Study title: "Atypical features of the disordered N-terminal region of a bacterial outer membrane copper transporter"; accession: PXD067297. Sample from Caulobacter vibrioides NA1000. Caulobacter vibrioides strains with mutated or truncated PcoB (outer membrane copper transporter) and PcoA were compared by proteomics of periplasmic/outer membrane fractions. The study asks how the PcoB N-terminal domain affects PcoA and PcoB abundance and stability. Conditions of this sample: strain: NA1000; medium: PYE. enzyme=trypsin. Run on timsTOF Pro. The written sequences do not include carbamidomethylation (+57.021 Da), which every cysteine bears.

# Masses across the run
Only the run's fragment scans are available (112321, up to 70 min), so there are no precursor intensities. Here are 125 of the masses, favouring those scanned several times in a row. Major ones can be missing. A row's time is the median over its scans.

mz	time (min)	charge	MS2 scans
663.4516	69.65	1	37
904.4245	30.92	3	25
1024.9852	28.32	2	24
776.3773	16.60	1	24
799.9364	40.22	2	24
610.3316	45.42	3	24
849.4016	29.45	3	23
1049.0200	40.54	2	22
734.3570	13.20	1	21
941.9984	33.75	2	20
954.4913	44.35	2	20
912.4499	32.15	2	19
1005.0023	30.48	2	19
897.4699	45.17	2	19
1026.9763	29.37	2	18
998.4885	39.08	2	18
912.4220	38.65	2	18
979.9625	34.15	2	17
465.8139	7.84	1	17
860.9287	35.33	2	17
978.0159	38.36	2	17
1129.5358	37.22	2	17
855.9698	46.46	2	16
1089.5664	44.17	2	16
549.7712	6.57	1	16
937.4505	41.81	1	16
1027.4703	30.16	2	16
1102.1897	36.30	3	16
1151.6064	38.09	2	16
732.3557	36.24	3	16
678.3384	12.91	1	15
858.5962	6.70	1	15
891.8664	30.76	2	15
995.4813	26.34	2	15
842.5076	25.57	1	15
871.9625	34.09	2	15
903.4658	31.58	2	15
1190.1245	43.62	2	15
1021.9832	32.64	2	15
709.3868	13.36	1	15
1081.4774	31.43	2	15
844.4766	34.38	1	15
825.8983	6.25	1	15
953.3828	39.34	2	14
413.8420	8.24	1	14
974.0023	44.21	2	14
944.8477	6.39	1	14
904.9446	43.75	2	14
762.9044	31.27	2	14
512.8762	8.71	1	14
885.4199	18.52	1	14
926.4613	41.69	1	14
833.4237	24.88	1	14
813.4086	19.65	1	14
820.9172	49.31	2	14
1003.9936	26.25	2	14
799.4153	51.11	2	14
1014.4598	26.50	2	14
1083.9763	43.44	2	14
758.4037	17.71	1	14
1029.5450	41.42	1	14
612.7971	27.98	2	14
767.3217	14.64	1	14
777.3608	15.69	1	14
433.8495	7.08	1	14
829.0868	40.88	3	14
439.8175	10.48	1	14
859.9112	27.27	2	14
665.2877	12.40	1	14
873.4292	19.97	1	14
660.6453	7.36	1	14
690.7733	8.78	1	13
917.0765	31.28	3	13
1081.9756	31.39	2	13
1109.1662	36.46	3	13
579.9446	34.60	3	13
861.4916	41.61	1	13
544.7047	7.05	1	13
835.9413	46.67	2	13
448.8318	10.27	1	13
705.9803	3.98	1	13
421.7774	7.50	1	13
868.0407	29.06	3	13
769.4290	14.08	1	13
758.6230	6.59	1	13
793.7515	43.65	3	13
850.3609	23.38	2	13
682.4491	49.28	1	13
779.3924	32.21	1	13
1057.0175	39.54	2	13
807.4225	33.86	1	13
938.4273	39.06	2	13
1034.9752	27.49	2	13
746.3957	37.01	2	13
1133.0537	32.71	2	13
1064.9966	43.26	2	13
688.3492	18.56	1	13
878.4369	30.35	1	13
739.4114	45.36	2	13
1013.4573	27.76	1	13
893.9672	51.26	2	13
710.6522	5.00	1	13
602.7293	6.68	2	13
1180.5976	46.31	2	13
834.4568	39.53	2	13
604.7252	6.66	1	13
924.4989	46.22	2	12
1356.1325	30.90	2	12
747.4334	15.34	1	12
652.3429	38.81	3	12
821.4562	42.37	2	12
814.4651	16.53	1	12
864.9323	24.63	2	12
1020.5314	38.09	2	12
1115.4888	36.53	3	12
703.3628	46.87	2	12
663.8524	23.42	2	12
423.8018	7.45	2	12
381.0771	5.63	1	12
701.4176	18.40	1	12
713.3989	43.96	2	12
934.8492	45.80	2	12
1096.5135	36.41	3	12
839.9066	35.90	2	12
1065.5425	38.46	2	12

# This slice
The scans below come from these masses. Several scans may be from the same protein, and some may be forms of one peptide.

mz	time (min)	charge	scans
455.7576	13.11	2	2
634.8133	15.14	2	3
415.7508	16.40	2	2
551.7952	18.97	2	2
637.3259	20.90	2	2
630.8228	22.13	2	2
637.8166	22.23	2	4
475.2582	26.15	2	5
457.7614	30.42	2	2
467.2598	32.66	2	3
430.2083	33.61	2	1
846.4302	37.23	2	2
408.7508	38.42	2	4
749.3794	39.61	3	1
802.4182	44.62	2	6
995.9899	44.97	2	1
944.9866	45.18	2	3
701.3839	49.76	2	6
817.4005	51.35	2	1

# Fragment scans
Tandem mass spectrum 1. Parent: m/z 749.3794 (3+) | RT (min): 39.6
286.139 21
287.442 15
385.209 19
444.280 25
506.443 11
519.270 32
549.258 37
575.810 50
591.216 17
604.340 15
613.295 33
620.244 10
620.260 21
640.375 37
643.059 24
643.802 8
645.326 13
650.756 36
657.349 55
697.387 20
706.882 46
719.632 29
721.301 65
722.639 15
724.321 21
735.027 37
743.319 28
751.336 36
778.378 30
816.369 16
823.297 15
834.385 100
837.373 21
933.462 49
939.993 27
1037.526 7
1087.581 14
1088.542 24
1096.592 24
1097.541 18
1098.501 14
Best candidate: VRDVAVGPDGAIYVLTDEGDGK (prob. 90%)
Ions assigned: 286.139 internal DVA, 385.209 internal DVAV, 519.270 b11^2+, 575.810 b12^2+, 620.244 y6, 640.375 b6, 657.349 b13^2+, 697.387 b7, 706.882 b14^2+, 721.301 y7, 816.369 y8-H2O, 834.385 y8, 933.462 y9, 1037.526 b11

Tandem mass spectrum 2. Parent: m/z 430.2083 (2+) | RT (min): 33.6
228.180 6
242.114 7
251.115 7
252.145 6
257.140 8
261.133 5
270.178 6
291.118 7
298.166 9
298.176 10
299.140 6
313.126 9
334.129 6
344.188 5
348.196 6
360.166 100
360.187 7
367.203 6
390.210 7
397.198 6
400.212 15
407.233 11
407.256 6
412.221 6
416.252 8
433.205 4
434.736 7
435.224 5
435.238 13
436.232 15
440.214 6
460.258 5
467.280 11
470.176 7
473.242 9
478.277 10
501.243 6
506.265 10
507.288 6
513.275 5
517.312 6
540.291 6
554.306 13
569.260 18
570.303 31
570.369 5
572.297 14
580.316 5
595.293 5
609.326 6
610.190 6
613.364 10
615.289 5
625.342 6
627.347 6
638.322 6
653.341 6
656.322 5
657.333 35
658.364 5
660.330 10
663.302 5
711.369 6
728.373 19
Best candidate: MASPLHFG (prob. 99%)
Ions assigned: 298.176 internal SPL, 360.166 y3, 473.242 y4, 570.303 y5, 657.333 y6, 728.373 y7

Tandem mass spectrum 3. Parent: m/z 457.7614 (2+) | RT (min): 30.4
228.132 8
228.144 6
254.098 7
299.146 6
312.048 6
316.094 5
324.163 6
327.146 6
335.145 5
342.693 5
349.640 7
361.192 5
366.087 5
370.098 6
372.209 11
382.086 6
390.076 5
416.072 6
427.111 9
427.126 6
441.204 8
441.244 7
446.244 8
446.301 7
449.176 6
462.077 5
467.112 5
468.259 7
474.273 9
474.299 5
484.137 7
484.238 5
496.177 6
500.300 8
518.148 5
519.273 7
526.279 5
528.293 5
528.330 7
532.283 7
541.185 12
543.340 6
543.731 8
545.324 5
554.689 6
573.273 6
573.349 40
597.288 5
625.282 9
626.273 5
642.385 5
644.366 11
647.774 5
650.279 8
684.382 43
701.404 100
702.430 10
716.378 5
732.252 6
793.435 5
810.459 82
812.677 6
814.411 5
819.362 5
Best candidate: NVQVIWR (prob. 90%)
Ions assigned: 324.163 b3-H2O, 342.693 y5-NH3^2+, 361.192 y2, 441.244 b4, 573.349 y4, 684.382 y5-NH3, 701.404 y5

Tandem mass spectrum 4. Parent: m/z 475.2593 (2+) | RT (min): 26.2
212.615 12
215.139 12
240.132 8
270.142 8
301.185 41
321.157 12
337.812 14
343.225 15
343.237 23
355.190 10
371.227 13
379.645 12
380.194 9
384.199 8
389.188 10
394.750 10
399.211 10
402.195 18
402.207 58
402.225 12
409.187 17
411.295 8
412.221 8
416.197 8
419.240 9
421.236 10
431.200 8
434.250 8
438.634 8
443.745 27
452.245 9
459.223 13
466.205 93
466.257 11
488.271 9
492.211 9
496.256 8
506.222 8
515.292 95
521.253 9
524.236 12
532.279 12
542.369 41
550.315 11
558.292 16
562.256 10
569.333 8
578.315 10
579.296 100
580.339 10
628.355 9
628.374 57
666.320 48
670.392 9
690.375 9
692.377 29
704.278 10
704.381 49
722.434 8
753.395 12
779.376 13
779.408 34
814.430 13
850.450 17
Best candidate: GSLLIGSM[Oxidation]R (prob. 99%)
Ions assigned: 240.132 b3-H2O, 343.237 a4, 371.227 b4, 402.207 y4-CH4SO, 409.187 y3, 466.205 y4, 466.257 precursor-H2O^2+, 515.292 y5-CH4SO, 562.256 y5-NH3, 579.296 y5, 628.374 b7, 692.377 y6

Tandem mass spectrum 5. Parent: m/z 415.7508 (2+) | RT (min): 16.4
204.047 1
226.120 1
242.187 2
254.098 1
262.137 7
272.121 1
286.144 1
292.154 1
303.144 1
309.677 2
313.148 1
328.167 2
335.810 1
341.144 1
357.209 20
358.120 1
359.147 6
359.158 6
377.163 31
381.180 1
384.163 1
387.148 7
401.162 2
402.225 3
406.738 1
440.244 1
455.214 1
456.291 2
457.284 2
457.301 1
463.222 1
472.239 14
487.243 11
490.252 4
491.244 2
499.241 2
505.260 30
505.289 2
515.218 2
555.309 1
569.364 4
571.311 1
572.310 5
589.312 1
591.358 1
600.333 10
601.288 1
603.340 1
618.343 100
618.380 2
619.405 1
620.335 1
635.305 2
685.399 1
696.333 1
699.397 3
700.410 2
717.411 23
Best candidate: LVLKDDK (prob. 99%)
Ions assigned: 242.187 internal LK, 262.137 y2, 309.677 y5^2+, 359.158 y3-H2O, 377.163 y3, 472.239 internal LKDD, 505.260 y4, 569.364 b5, 600.333 y5-H2O, 618.343 y5, 699.397 y6-H2O, 717.411 y6

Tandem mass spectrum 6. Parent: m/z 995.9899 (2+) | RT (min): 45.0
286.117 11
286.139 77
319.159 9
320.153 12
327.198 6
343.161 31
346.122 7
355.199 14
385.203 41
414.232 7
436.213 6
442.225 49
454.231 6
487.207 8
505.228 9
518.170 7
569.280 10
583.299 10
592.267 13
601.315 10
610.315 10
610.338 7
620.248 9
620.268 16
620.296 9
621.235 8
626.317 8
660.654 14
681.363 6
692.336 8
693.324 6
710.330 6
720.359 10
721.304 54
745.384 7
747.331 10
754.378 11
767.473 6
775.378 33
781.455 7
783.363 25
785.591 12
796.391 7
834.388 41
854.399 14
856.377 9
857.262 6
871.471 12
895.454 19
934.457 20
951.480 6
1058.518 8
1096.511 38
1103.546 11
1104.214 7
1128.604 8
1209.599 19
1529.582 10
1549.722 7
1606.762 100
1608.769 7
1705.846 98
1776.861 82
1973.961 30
Compared with scan 1, the neutral mass is about 255.15 Da lighter. Recurring here: scan 1's y6, y7 and y8. Shifted by that mass: that scan's b7 to 442.225 (b5 here).
Best candidate: DVAVGPDGAIYVLTDEGDGK (prob. 90%)
Ions assigned: 286.139 b3, 319.159 y3, 346.122 internal TDE, 385.203 b4, 414.232 a5, 442.225 b5, 454.231 internal PDGAI, 487.207 y5-H2O, 505.228 y5, 620.248 y6, 693.324 b8-H2O, 721.304 y7, 775.378 y15^2+, 834.388 y8, 895.454 b10, 1058.518 b11, 1096.511 y10, 1209.599 y11, 1549.722 y15, 1606.762 y16, 1705.846 y17, 1776.861 y18

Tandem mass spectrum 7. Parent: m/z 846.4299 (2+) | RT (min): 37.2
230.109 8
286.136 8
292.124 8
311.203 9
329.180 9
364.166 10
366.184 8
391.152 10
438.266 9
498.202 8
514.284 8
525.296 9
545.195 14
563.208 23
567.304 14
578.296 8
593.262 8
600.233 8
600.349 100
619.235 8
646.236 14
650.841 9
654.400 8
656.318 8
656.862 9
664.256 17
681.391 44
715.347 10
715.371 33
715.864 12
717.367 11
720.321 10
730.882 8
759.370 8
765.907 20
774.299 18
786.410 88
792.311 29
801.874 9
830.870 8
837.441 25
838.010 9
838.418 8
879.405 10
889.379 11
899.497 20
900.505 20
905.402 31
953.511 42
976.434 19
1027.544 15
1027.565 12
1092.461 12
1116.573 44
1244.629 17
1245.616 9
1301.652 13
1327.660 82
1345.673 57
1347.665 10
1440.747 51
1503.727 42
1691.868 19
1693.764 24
Best candidate: APGLVSGVSGQYQTLASG (prob. 75%)
Ions assigned: 329.180 y4-H2O, 438.266 b5, 525.296 b6, 681.391 b8, 837.441 precursor-H2O^2+, 953.511 b11, 1116.573 b12, 1244.629 b13, 1327.660 b14-H2O, 1345.673 b14, 1440.747 b15-H2O, 1691.868 precursor

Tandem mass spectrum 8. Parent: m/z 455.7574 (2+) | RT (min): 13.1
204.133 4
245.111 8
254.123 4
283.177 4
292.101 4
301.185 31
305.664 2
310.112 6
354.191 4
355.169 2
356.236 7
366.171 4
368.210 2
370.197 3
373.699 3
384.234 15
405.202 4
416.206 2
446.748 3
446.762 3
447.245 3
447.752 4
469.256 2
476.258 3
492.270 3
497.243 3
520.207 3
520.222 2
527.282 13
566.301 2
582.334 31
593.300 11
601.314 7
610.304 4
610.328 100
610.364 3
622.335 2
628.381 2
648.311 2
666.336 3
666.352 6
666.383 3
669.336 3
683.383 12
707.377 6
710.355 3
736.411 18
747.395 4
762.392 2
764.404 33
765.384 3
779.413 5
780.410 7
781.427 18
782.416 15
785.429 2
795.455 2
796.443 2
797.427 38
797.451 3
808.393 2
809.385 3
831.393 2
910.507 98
Best candidate: LNRPEPGK (prob. 99%)
Ions assigned: 204.133 y2, 283.177 y3-H2O, 301.185 y3, 305.664 b5^2+, 354.191 b6^2+, 356.236 a3, 373.699 b7-H2O^2+, 384.234 b3, 446.748 precursor-H2O^2+, 447.245 precursor-NH3^2+, 497.243 internal NRPE, 527.282 y5, 582.334 a5, 593.300 b5-NH3, 610.328 b5, 666.352 y6-NH3, 683.383 y6, 707.377 b6, 736.411 a7, 764.404 b7, 779.413 y7-H2O, 780.410 y7-NH3, 797.427 y7, 910.507 precursor

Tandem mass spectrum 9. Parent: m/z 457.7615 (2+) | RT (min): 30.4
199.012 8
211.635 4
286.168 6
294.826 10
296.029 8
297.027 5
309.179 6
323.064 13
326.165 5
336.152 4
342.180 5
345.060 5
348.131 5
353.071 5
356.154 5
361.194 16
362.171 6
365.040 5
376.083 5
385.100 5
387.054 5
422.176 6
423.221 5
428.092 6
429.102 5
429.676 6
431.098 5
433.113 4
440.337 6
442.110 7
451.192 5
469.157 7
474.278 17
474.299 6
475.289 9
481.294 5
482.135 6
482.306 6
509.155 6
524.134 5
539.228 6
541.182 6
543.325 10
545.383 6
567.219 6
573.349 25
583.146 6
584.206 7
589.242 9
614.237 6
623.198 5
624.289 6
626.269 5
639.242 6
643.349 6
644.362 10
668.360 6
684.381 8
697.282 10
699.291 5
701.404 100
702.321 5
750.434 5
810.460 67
Same precursor as scan 3 and at about the same time. Shared peaks include that scan's y2, y4 and y5.
Best candidate: NVQVIWR (prob. 95%)
Ions assigned: 342.180 b3, 361.194 y2, 474.278 y3, 573.349 y4, 684.381 y5-NH3, 701.404 y5

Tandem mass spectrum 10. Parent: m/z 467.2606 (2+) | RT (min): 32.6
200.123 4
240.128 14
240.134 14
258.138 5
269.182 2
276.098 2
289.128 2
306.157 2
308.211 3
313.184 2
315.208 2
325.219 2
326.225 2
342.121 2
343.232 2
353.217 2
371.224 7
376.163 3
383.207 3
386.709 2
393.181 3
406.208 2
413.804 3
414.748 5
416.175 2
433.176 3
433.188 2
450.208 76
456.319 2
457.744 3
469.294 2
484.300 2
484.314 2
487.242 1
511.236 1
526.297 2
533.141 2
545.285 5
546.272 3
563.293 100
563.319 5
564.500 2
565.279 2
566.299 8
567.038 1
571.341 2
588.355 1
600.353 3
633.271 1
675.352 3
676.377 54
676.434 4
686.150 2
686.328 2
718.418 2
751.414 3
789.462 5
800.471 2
Relative to scan 4, the neutral mass is about 16.00 Da lighter. Shared peaks include scan 4's b4. Moved by the same mass: that scan's y3 to 393.181, y4 to 450.208, y5 to 563.293, y6 to 676.377.
Best candidate: GSLLIGSMR (prob. 99%)
Ions assigned: 240.134 b3-H2O, 276.098 internal GSM, 289.128 y2-NH3, 306.157 y2, 343.232 a4, 353.217 b4-H2O, 371.224 b4, 376.163 y3-NH3, 393.181 y3, 433.188 y4-NH3, 450.208 y4, 484.314 b5, 545.285 y5-H2O, 546.272 y5-NH3, 563.293 y5, 676.377 y6, 789.462 y7

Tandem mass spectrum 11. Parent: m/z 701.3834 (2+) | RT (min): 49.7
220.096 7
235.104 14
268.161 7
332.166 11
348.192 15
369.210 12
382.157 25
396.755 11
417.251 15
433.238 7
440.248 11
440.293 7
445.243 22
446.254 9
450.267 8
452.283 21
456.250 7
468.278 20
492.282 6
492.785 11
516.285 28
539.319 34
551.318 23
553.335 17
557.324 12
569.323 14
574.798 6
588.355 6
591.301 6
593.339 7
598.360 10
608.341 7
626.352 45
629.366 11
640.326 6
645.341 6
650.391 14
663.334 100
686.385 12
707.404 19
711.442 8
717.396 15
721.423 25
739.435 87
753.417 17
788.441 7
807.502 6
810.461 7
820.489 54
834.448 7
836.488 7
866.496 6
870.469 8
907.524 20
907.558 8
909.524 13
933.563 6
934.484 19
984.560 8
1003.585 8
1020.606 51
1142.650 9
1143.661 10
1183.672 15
Best candidate: LSPAVTGLPAIYAE (prob. 99%)
Ions assigned: 348.192 internal AIY, 369.210 b4, 382.157 y3, 445.243 internal PAIY, 450.267 b5-H2O, 468.278 b5, 539.319 internal PAVTGL, 551.318 b6-H2O, 569.323 b6, 608.341 b7-H2O, 626.352 b7, 663.334 y6, 711.442 a8, 721.423 b8-H2O, 739.435 b8, 836.488 b9, 907.524 b10, 934.484 y9, 1020.606 b11, 1183.672 b12

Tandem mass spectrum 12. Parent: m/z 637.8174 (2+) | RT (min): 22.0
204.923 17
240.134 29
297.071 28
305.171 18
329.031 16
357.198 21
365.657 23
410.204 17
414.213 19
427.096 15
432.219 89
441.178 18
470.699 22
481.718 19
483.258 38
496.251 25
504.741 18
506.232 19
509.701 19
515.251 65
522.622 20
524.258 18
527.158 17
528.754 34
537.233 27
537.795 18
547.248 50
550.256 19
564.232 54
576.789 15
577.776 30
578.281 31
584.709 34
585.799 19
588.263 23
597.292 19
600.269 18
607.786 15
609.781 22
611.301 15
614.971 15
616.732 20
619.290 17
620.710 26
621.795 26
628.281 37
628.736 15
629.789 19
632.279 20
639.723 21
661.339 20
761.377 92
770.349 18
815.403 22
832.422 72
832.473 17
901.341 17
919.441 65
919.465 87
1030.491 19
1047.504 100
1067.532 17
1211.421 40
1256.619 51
Best candidate: NIQSATLDAQ[Deamidated]GR (prob. 95%)
Ions assigned: 432.219 y4, 496.251 b5-H2O, 515.251 y10-H2O^2+, 524.258 y10^2+, 547.248 y5, 597.292 b6-H2O, 761.377 y7, 815.403 y8-NH3, 832.422 y8, 919.441 y9, 1030.491 y10-NH3, 1047.504 y10

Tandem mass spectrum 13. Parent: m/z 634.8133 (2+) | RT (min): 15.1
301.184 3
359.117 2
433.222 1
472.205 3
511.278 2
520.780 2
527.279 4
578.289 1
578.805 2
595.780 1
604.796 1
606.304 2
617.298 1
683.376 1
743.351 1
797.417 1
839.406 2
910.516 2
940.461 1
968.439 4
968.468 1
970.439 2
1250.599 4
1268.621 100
Relative to scan 8, this peptide measures about 358.11 Da heavier. Recurring here: scan 8's y3, y5, y6 and y7. Shifted by that mass: scan 8's b5 to 968.439 (b9 here).
Best candidate: GGDELNRPEPGK (prob. 99%)
Ions assigned: 301.184 y3, 359.117 b4, 472.205 b5, 511.278 y9-H2O^2+, 527.279 y5, 606.304 y11^2+, 683.376 y6, 797.417 y7, 839.406 b8, 910.516 y8, 968.439 b9, 1268.621 precursor

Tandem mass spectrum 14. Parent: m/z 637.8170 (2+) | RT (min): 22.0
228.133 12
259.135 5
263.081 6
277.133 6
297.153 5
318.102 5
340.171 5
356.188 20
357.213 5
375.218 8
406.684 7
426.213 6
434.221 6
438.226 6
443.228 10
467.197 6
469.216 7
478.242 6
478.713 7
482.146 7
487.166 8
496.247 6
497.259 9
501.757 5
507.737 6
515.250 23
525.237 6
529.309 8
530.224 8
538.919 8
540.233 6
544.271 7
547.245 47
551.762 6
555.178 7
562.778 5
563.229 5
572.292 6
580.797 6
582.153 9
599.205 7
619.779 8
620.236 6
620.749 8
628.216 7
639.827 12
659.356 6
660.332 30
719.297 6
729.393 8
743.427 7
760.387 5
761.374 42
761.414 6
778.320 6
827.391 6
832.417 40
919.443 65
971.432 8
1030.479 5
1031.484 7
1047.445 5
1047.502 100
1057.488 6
The same precursor as scan 12 and at about the same time. Shared peaks include scan 12's y5, y7, y8, y9 and y10.
Best candidate: NIQSATLDAQ[Deamidated]GR (prob. 95%)
Ions assigned: 228.133 b2, 356.188 b3, 443.228 b4, 496.247 b5-H2O, 515.250 y10-H2O^2+, 530.224 y5-NH3, 547.245 y5, 580.797 y11^2+, 660.332 y6, 761.374 y7, 832.417 y8, 919.443 y9, 1030.479 y10-NH3, 1047.502 y10

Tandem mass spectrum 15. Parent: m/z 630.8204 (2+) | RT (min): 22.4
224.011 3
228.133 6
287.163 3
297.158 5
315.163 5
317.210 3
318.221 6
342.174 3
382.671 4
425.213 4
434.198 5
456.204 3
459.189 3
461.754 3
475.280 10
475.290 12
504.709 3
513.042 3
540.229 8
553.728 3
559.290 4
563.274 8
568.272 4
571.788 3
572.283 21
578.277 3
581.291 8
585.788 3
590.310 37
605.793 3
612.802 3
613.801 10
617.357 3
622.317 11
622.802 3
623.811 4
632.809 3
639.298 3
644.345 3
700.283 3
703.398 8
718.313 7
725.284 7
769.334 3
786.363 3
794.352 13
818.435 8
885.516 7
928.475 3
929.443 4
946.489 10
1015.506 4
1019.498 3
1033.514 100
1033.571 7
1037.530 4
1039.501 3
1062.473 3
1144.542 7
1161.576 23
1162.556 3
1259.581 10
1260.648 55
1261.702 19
Best candidate: VQSQN[Deamidated]LDGTLGK (prob. 98%)
Ions assigned: 228.133 b2, 297.158 b3-H2O, 315.163 b3, 425.213 b4-H2O, 475.290 y5, 572.283 y11-H2O^2+, 581.291 y11^2+, 590.310 y6, 622.317 precursor-NH3^2+, 703.398 y7, 769.334 b7-NH3, 786.363 b7, 818.435 y8, 928.475 y9-H2O, 929.443 y9-NH3, 946.489 y9, 1015.506 y10-H2O, 1033.514 y10, 1039.501 b10-H2O, 1144.542 y11-NH3, 1161.576 y11, 1260.648 precursor

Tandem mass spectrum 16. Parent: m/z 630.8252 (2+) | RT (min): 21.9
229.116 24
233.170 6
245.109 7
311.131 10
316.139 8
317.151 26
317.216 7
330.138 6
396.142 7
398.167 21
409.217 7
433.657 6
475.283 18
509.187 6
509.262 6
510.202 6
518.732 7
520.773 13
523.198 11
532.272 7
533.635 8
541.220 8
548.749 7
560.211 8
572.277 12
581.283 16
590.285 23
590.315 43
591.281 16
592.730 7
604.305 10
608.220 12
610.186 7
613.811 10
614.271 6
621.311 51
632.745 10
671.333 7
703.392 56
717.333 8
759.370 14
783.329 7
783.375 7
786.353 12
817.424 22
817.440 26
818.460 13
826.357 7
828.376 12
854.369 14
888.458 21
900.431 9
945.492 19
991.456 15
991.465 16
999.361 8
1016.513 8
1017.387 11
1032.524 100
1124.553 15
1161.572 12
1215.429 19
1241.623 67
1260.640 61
Same precursor as scan 15. A modification may sit on another residue here, which would move the fragments between the two sites. Shared peaks include scan 15's b7, y5, y6, y7, y11 and y11^2+.
Best candidate: VQ[Deamidated]SQNLDGTLGK (prob. 99%)
Ions assigned: 229.116 b2, 317.216 y3, 330.138 internal SQN, 409.217 y8^2+, 475.283 y5, 541.220 b5-NH3, 572.277 y11-H2O^2+, 581.283 y11^2+, 590.315 y6, 671.333 b6, 703.392 y7, 786.353 b7, 817.440 y8, 826.357 b8-NH3, 945.492 y9, 1032.524 y10, 1161.572 y11, 1260.640 precursor

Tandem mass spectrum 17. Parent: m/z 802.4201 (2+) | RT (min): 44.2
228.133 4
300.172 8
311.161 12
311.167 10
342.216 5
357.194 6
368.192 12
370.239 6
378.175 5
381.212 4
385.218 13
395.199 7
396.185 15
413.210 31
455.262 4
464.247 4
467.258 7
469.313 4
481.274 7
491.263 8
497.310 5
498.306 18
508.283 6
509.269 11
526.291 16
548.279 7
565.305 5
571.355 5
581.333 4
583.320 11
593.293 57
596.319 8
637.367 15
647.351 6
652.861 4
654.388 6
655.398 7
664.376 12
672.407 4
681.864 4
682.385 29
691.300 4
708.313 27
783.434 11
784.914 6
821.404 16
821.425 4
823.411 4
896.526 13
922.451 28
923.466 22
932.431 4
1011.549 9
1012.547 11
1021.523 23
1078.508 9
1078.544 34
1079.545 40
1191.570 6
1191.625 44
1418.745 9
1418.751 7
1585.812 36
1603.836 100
Best candidate: GQGGLLGVTLDPDYAK (prob. 99%)
Ions assigned: 228.133 internal GGL, 381.212 y3, 385.218 a5, 395.199 b5-H2O, 396.185 b5-NH3, 413.210 b5, 498.306 a6, 508.283 b6-H2O, 509.269 b6-NH3, 526.291 b6, 565.305 b7-H2O, 583.320 b7, 593.293 y5, 596.319 y11^2+, 652.861 y12^2+, 654.388 a8, 664.376 b8-H2O, 682.385 b8, 691.300 y6-NH3, 708.313 y6, 783.434 b9, 821.404 y7, 896.526 b10, 922.451 y8, 1011.549 b11, 1021.523 y9, 1078.544 y10, 1079.545 y10 iso1, 1191.625 y11, 1418.751 y14, 1603.836 precursor

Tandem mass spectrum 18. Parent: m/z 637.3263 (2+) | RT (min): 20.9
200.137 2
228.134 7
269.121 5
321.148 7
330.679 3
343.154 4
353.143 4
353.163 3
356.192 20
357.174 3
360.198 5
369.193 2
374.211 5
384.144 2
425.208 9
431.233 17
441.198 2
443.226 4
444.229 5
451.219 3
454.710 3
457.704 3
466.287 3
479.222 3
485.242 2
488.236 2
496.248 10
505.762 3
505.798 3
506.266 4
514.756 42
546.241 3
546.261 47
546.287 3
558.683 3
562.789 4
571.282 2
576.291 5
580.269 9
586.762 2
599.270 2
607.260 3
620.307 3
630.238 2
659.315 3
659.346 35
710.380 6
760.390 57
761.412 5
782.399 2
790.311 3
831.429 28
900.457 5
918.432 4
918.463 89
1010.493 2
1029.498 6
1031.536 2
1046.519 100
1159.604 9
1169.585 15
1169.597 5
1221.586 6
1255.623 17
Relative to scan 14, this peptide measures about 0.98 Da lighter. The peaks in common include scan 14's b2, b3 and b4. Shifted by that mass: that scan's y5 to 546.261, y6 to 659.346, y7 to 760.390, y8 to 831.429, y9 to 918.463.
Best candidate: NIQSATLDAQGR (prob. 99%)
Ions assigned: 200.137 a2, 228.134 b2, 356.192 b3, 360.198 y3, 431.233 y4, 443.226 b4, 451.219 y9-NH3^2+, 496.248 b5-H2O, 514.756 y10-H2O^2+, 546.261 y5, 659.346 y6, 710.380 b7-H2O, 760.390 y7, 831.429 y8, 900.457 y9-H2O, 918.463 y9, 1029.498 y10-NH3, 1046.519 y10, 1159.604 y11

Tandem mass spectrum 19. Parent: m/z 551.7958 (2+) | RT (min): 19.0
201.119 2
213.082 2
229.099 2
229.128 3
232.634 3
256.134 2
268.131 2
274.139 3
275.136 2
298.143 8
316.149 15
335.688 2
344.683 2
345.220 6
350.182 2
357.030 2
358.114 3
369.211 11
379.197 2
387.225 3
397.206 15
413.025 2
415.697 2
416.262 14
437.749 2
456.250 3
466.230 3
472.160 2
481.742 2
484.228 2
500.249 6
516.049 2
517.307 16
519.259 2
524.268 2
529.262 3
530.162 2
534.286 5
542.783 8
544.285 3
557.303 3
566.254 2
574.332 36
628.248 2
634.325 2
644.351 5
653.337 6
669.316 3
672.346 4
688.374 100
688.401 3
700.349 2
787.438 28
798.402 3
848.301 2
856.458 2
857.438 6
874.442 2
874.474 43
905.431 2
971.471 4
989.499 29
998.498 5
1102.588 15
Best candidate: IDSVNGTAVAR (prob. 99%)
Ions assigned: 229.128 y2-NH3, 298.143 b3-H2O, 316.149 b3, 335.688 y7-H2O^2+, 345.220 y3, 397.206 b4-H2O, 416.262 y4, 517.307 y5, 529.262 b5, 542.783 precursor-H2O^2+, 557.303 y6-NH3, 574.332 y6, 669.316 b7-H2O, 688.374 y7, 787.438 y8, 856.458 y9-H2O, 857.438 b9, 874.474 y9, 989.499 y10, 1102.588 precursor

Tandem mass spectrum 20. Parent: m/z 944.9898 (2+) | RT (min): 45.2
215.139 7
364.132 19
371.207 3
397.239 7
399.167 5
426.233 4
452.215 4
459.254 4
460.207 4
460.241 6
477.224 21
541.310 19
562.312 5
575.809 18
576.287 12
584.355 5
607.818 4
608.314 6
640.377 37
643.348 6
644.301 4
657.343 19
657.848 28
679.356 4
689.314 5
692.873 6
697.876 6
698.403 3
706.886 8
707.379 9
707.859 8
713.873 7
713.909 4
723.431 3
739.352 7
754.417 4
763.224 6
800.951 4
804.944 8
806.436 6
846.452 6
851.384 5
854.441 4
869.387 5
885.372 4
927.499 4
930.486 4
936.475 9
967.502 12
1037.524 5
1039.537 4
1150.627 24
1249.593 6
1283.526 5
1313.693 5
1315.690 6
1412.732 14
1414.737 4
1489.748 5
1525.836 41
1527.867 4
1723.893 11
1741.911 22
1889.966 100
Compared with scan 1, this peptide measures about 357.15 Da lighter. Shared peaks include that scan's b6, b11, b12^2+, b13^2+ and b14^2+. Shifted by that mass: that scan's y8 to 477.224 (y4 here).
Best candidate: VRDVAVGPDGAIYVLTDE (prob. 99%)
Ions assigned: 215.139 internal LT, 364.132 y3, 371.207 b3, 477.224 y4, 541.310 b5, 575.809 b12^2+, 576.287 y5, 640.377 b6, 657.343 b13^2+, 657.848 b13^2+ iso1, 697.876 b14-H2O^2+, 706.886 b14^2+, 739.352 y6, 754.417 b15-H2O^2+, 804.944 b16-H2O^2+, 936.475 precursor-NH3^2+, 1037.524 b11, 1150.627 b12, 1249.593 y12, 1313.693 b13, 1412.732 b14, 1525.836 b15, 1723.893 b17-H2O, 1741.911 b17

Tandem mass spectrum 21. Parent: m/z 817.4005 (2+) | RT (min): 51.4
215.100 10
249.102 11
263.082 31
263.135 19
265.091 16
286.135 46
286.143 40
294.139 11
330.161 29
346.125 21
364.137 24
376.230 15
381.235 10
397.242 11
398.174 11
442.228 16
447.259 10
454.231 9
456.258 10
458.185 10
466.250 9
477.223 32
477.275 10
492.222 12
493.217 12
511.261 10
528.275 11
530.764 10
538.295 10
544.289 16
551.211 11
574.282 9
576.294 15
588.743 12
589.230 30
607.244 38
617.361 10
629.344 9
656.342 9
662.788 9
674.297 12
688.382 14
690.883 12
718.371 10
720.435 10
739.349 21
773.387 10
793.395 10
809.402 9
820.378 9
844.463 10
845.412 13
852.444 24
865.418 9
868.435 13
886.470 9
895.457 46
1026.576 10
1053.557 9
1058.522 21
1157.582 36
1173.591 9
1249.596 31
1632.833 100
Against scan 20, the neutral mass is about 255.18 Da lighter. Shared peaks include that scan's y3, y4, y5, y6 and y12. Shifted by that mass: that scan's b12 to 895.457 (b10 here), b13 to 1058.522 (b11 here).
Best candidate: DVAVGPDGAIYVLTDE (prob. 99%)
Ions assigned: 215.100 b2, 263.082 y2, 286.143 b3, 346.125 y3-H2O, 364.137 y3, 442.228 b5, 447.259 internal AIYV, 454.231 internal PDGAI, 477.223 y4, 477.275 internal YVLT, 576.294 y5, 739.349 y6, 852.444 y7, 895.457 b10, 1058.522 b11, 1157.582 b12, 1249.596 y12

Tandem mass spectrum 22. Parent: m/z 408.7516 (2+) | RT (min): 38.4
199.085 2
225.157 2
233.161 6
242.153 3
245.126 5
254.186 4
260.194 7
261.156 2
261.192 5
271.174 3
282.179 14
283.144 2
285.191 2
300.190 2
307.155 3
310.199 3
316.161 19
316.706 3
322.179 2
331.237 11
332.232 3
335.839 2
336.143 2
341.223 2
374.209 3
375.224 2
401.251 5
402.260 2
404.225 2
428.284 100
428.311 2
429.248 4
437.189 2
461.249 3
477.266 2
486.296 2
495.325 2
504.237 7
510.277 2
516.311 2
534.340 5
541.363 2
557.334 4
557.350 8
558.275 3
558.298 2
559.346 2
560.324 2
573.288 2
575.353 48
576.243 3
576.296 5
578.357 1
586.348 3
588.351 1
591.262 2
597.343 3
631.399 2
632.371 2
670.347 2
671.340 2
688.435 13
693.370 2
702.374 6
Best candidate: GALFPALK (prob. 98%)
Ions assigned: 242.153 b3, 245.126 internal FP, 260.194 y2, 282.179 internal PAL, 331.237 y3, 428.284 y4, 429.248 internal ALFP, 575.353 y5, 688.435 y6

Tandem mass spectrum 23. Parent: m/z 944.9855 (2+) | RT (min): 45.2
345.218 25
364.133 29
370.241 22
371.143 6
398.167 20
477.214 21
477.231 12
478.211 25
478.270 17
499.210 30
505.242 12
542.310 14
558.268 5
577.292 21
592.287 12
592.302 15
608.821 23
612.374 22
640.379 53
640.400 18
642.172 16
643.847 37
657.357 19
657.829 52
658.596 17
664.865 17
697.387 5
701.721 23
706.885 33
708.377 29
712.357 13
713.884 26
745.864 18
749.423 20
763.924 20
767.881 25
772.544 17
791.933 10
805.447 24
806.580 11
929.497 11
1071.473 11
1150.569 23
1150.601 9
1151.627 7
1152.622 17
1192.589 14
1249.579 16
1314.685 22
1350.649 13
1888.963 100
The same precursor as scan 20 and at about the same time. Shared peaks include scan 20's b6, b12, b13^2+, b14^2+, y3, y4 and y12.
Best candidate: VRDVAVGPDGAIYVLTDE (prob. 70%)
Ions assigned: 364.133 y3, 477.214 y4, 558.268 y5-H2O, 612.374 a6, 640.379 b6, 657.357 b13^2+, 697.387 b7, 706.885 b14^2+, 805.447 b16-NH3^2+, 1150.601 b12, 1192.589 y11, 1249.579 y12, 1888.963 precursor

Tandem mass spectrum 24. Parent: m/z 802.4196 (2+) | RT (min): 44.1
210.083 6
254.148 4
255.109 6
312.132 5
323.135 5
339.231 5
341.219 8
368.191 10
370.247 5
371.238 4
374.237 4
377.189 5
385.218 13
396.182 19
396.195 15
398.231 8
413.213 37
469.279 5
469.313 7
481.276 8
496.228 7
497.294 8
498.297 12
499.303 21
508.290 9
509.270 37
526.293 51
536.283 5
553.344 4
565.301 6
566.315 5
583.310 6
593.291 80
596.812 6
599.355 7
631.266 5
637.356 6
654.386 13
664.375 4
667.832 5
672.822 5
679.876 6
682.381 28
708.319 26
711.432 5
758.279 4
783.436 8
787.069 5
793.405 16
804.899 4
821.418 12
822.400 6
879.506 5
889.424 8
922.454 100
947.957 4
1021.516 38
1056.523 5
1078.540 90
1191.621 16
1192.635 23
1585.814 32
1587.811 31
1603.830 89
Same precursor as scan 17 and at about the same time. Shared peaks include scan 17's b8, b9, y5, y6, y8, y9, y10 and y11.
Best candidate: GQGGLLGVTLDPDYAK (prob. 90%)
Ions assigned: 341.219 internal GGLL, 385.218 a5, 396.182 b5-NH3, 413.213 b5, 508.290 b6-H2O, 509.270 b6-NH3, 526.293 b6, 565.301 b7-H2O, 583.310 b7, 593.291 y5, 664.375 b8-H2O, 682.381 b8, 708.319 y6, 783.436 b9, 793.405 precursor-H2O^2+, 922.454 y8, 1021.516 y9, 1078.540 y10, 1191.621 y11, 1192.635 y11 iso1, 1603.830 precursor

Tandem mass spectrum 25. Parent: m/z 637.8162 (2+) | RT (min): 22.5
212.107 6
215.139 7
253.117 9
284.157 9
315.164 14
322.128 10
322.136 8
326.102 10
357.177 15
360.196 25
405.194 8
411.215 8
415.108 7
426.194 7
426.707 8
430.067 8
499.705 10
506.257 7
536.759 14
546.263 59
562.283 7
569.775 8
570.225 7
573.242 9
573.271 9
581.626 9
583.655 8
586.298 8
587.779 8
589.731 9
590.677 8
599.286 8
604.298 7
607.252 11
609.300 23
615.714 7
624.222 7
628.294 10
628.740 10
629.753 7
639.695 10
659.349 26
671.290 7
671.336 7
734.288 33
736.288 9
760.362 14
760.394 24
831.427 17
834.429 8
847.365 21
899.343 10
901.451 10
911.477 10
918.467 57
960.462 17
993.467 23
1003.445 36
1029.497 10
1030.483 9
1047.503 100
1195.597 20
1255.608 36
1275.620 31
Compared with scan 18, this peptide measures about 0.98 Da heavier. The peaks in common include scan 18's y3, y5, y6, y7, y8 and y9. Moved by the same mass: that scan's b3 to 357.177, y10 to 1047.503.
Best candidate: NIQ[Deamidated]SATLDAQGR (prob. 99%)
Ions assigned: 357.177 b3, 360.196 y3, 426.194 b4-H2O, 546.263 y5, 659.349 y6, 760.394 y7, 831.427 y8, 901.451 y9-NH3, 918.467 y9, 1029.497 y10-H2O, 1030.483 y10-NH3, 1047.503 y10

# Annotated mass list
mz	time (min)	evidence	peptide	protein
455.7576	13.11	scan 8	LNRPEPGK	Glucose / sorbosone dehydrogenase (A0A0H3C7S1)
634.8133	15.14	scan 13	GGDELNRPEPGK	Glucose / sorbosone dehydrogenase (A0A0H3C7S1)
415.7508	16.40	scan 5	LVLKDDK	Glucose / sorbosone dehydrogenase (A0A0H3C7S1)
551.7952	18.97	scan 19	IDSVNGTAVAR	Glucose / sorbosone dehydrogenase (A0A0H3C7S1)
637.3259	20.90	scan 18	NIQSATLDAQGR	Glucose / sorbosone dehydrogenase (A0A0H3C7S1)
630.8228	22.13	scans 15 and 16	VQ[Deamidated]SQNLDGTLGK	Glucose / sorbosone dehydrogenase (A0A0H3C7S1)
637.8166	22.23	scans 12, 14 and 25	NIQ[Deamidated]SATLDAQGR	Glucose / sorbosone dehydrogenase (A0A0H3C7S1)
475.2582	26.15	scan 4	GSLLIGSM[Oxidation]R	Glucose / sorbosone dehydrogenase (A0A0H3C7S1)
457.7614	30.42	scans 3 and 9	NVQVIWR	Glucose / sorbosone dehydrogenase (A0A0H3C7S1)
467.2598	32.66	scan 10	GSLLIGSMR	Glucose / sorbosone dehydrogenase (A0A0H3C7S1)
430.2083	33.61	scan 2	MASPLHFG	Glucose / sorbosone dehydrogenase (A0A0H3C7S1)
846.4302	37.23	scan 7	APGLVSGVSGQYQTLASG (uncertain)	Glucose / sorbosone dehydrogenase (A0A0H3C7S1), if the peptide is right
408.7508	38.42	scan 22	GALFPALK	Glucose / sorbosone dehydrogenase (A0A0H3C7S1)
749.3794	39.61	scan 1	VRDVAVGPDGAIYVLTDEGDGK	Glucose / sorbosone dehydrogenase (A0A0H3C7S1)
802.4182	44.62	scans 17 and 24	GQGGLLGVTLDPDYAK	Glucose / sorbosone dehydrogenase (A0A0H3C7S1)
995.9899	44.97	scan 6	DVAVGPDGAIYVLTDEGDGK	Glucose / sorbosone dehydrogenase (A0A0H3C7S1)
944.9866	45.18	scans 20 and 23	VRDVAVGPDGAIYVLTDE	Glucose / sorbosone dehydrogenase (A0A0H3C7S1)
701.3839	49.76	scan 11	LSPAVTGLPAIYAE	Glucose / sorbosone dehydrogenase (A0A0H3C7S1)
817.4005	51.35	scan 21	DVAVGPDGAIYVLTDE	Glucose / sorbosone dehydrogenase (A0A0H3C7S1)

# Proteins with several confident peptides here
- Scans 1, 2, 3, 4, 5, 6, 8, 9, 10, 11, 12, 13, 14, 15, 16, 17, 18, 19, 20, 21, 22, 24 and 25: 16 peptides of Glucose / sorbosone dehydrogenase (CCNA_01575, A0A0H3C7S1). These scans cover residues 103-132, 144-154, 167-173, 178-185, 210-221, 254-265, 275-286, 335-351, 358-364 and 379-400 of its 408 residues. Scans 7 and 23 may belong here too.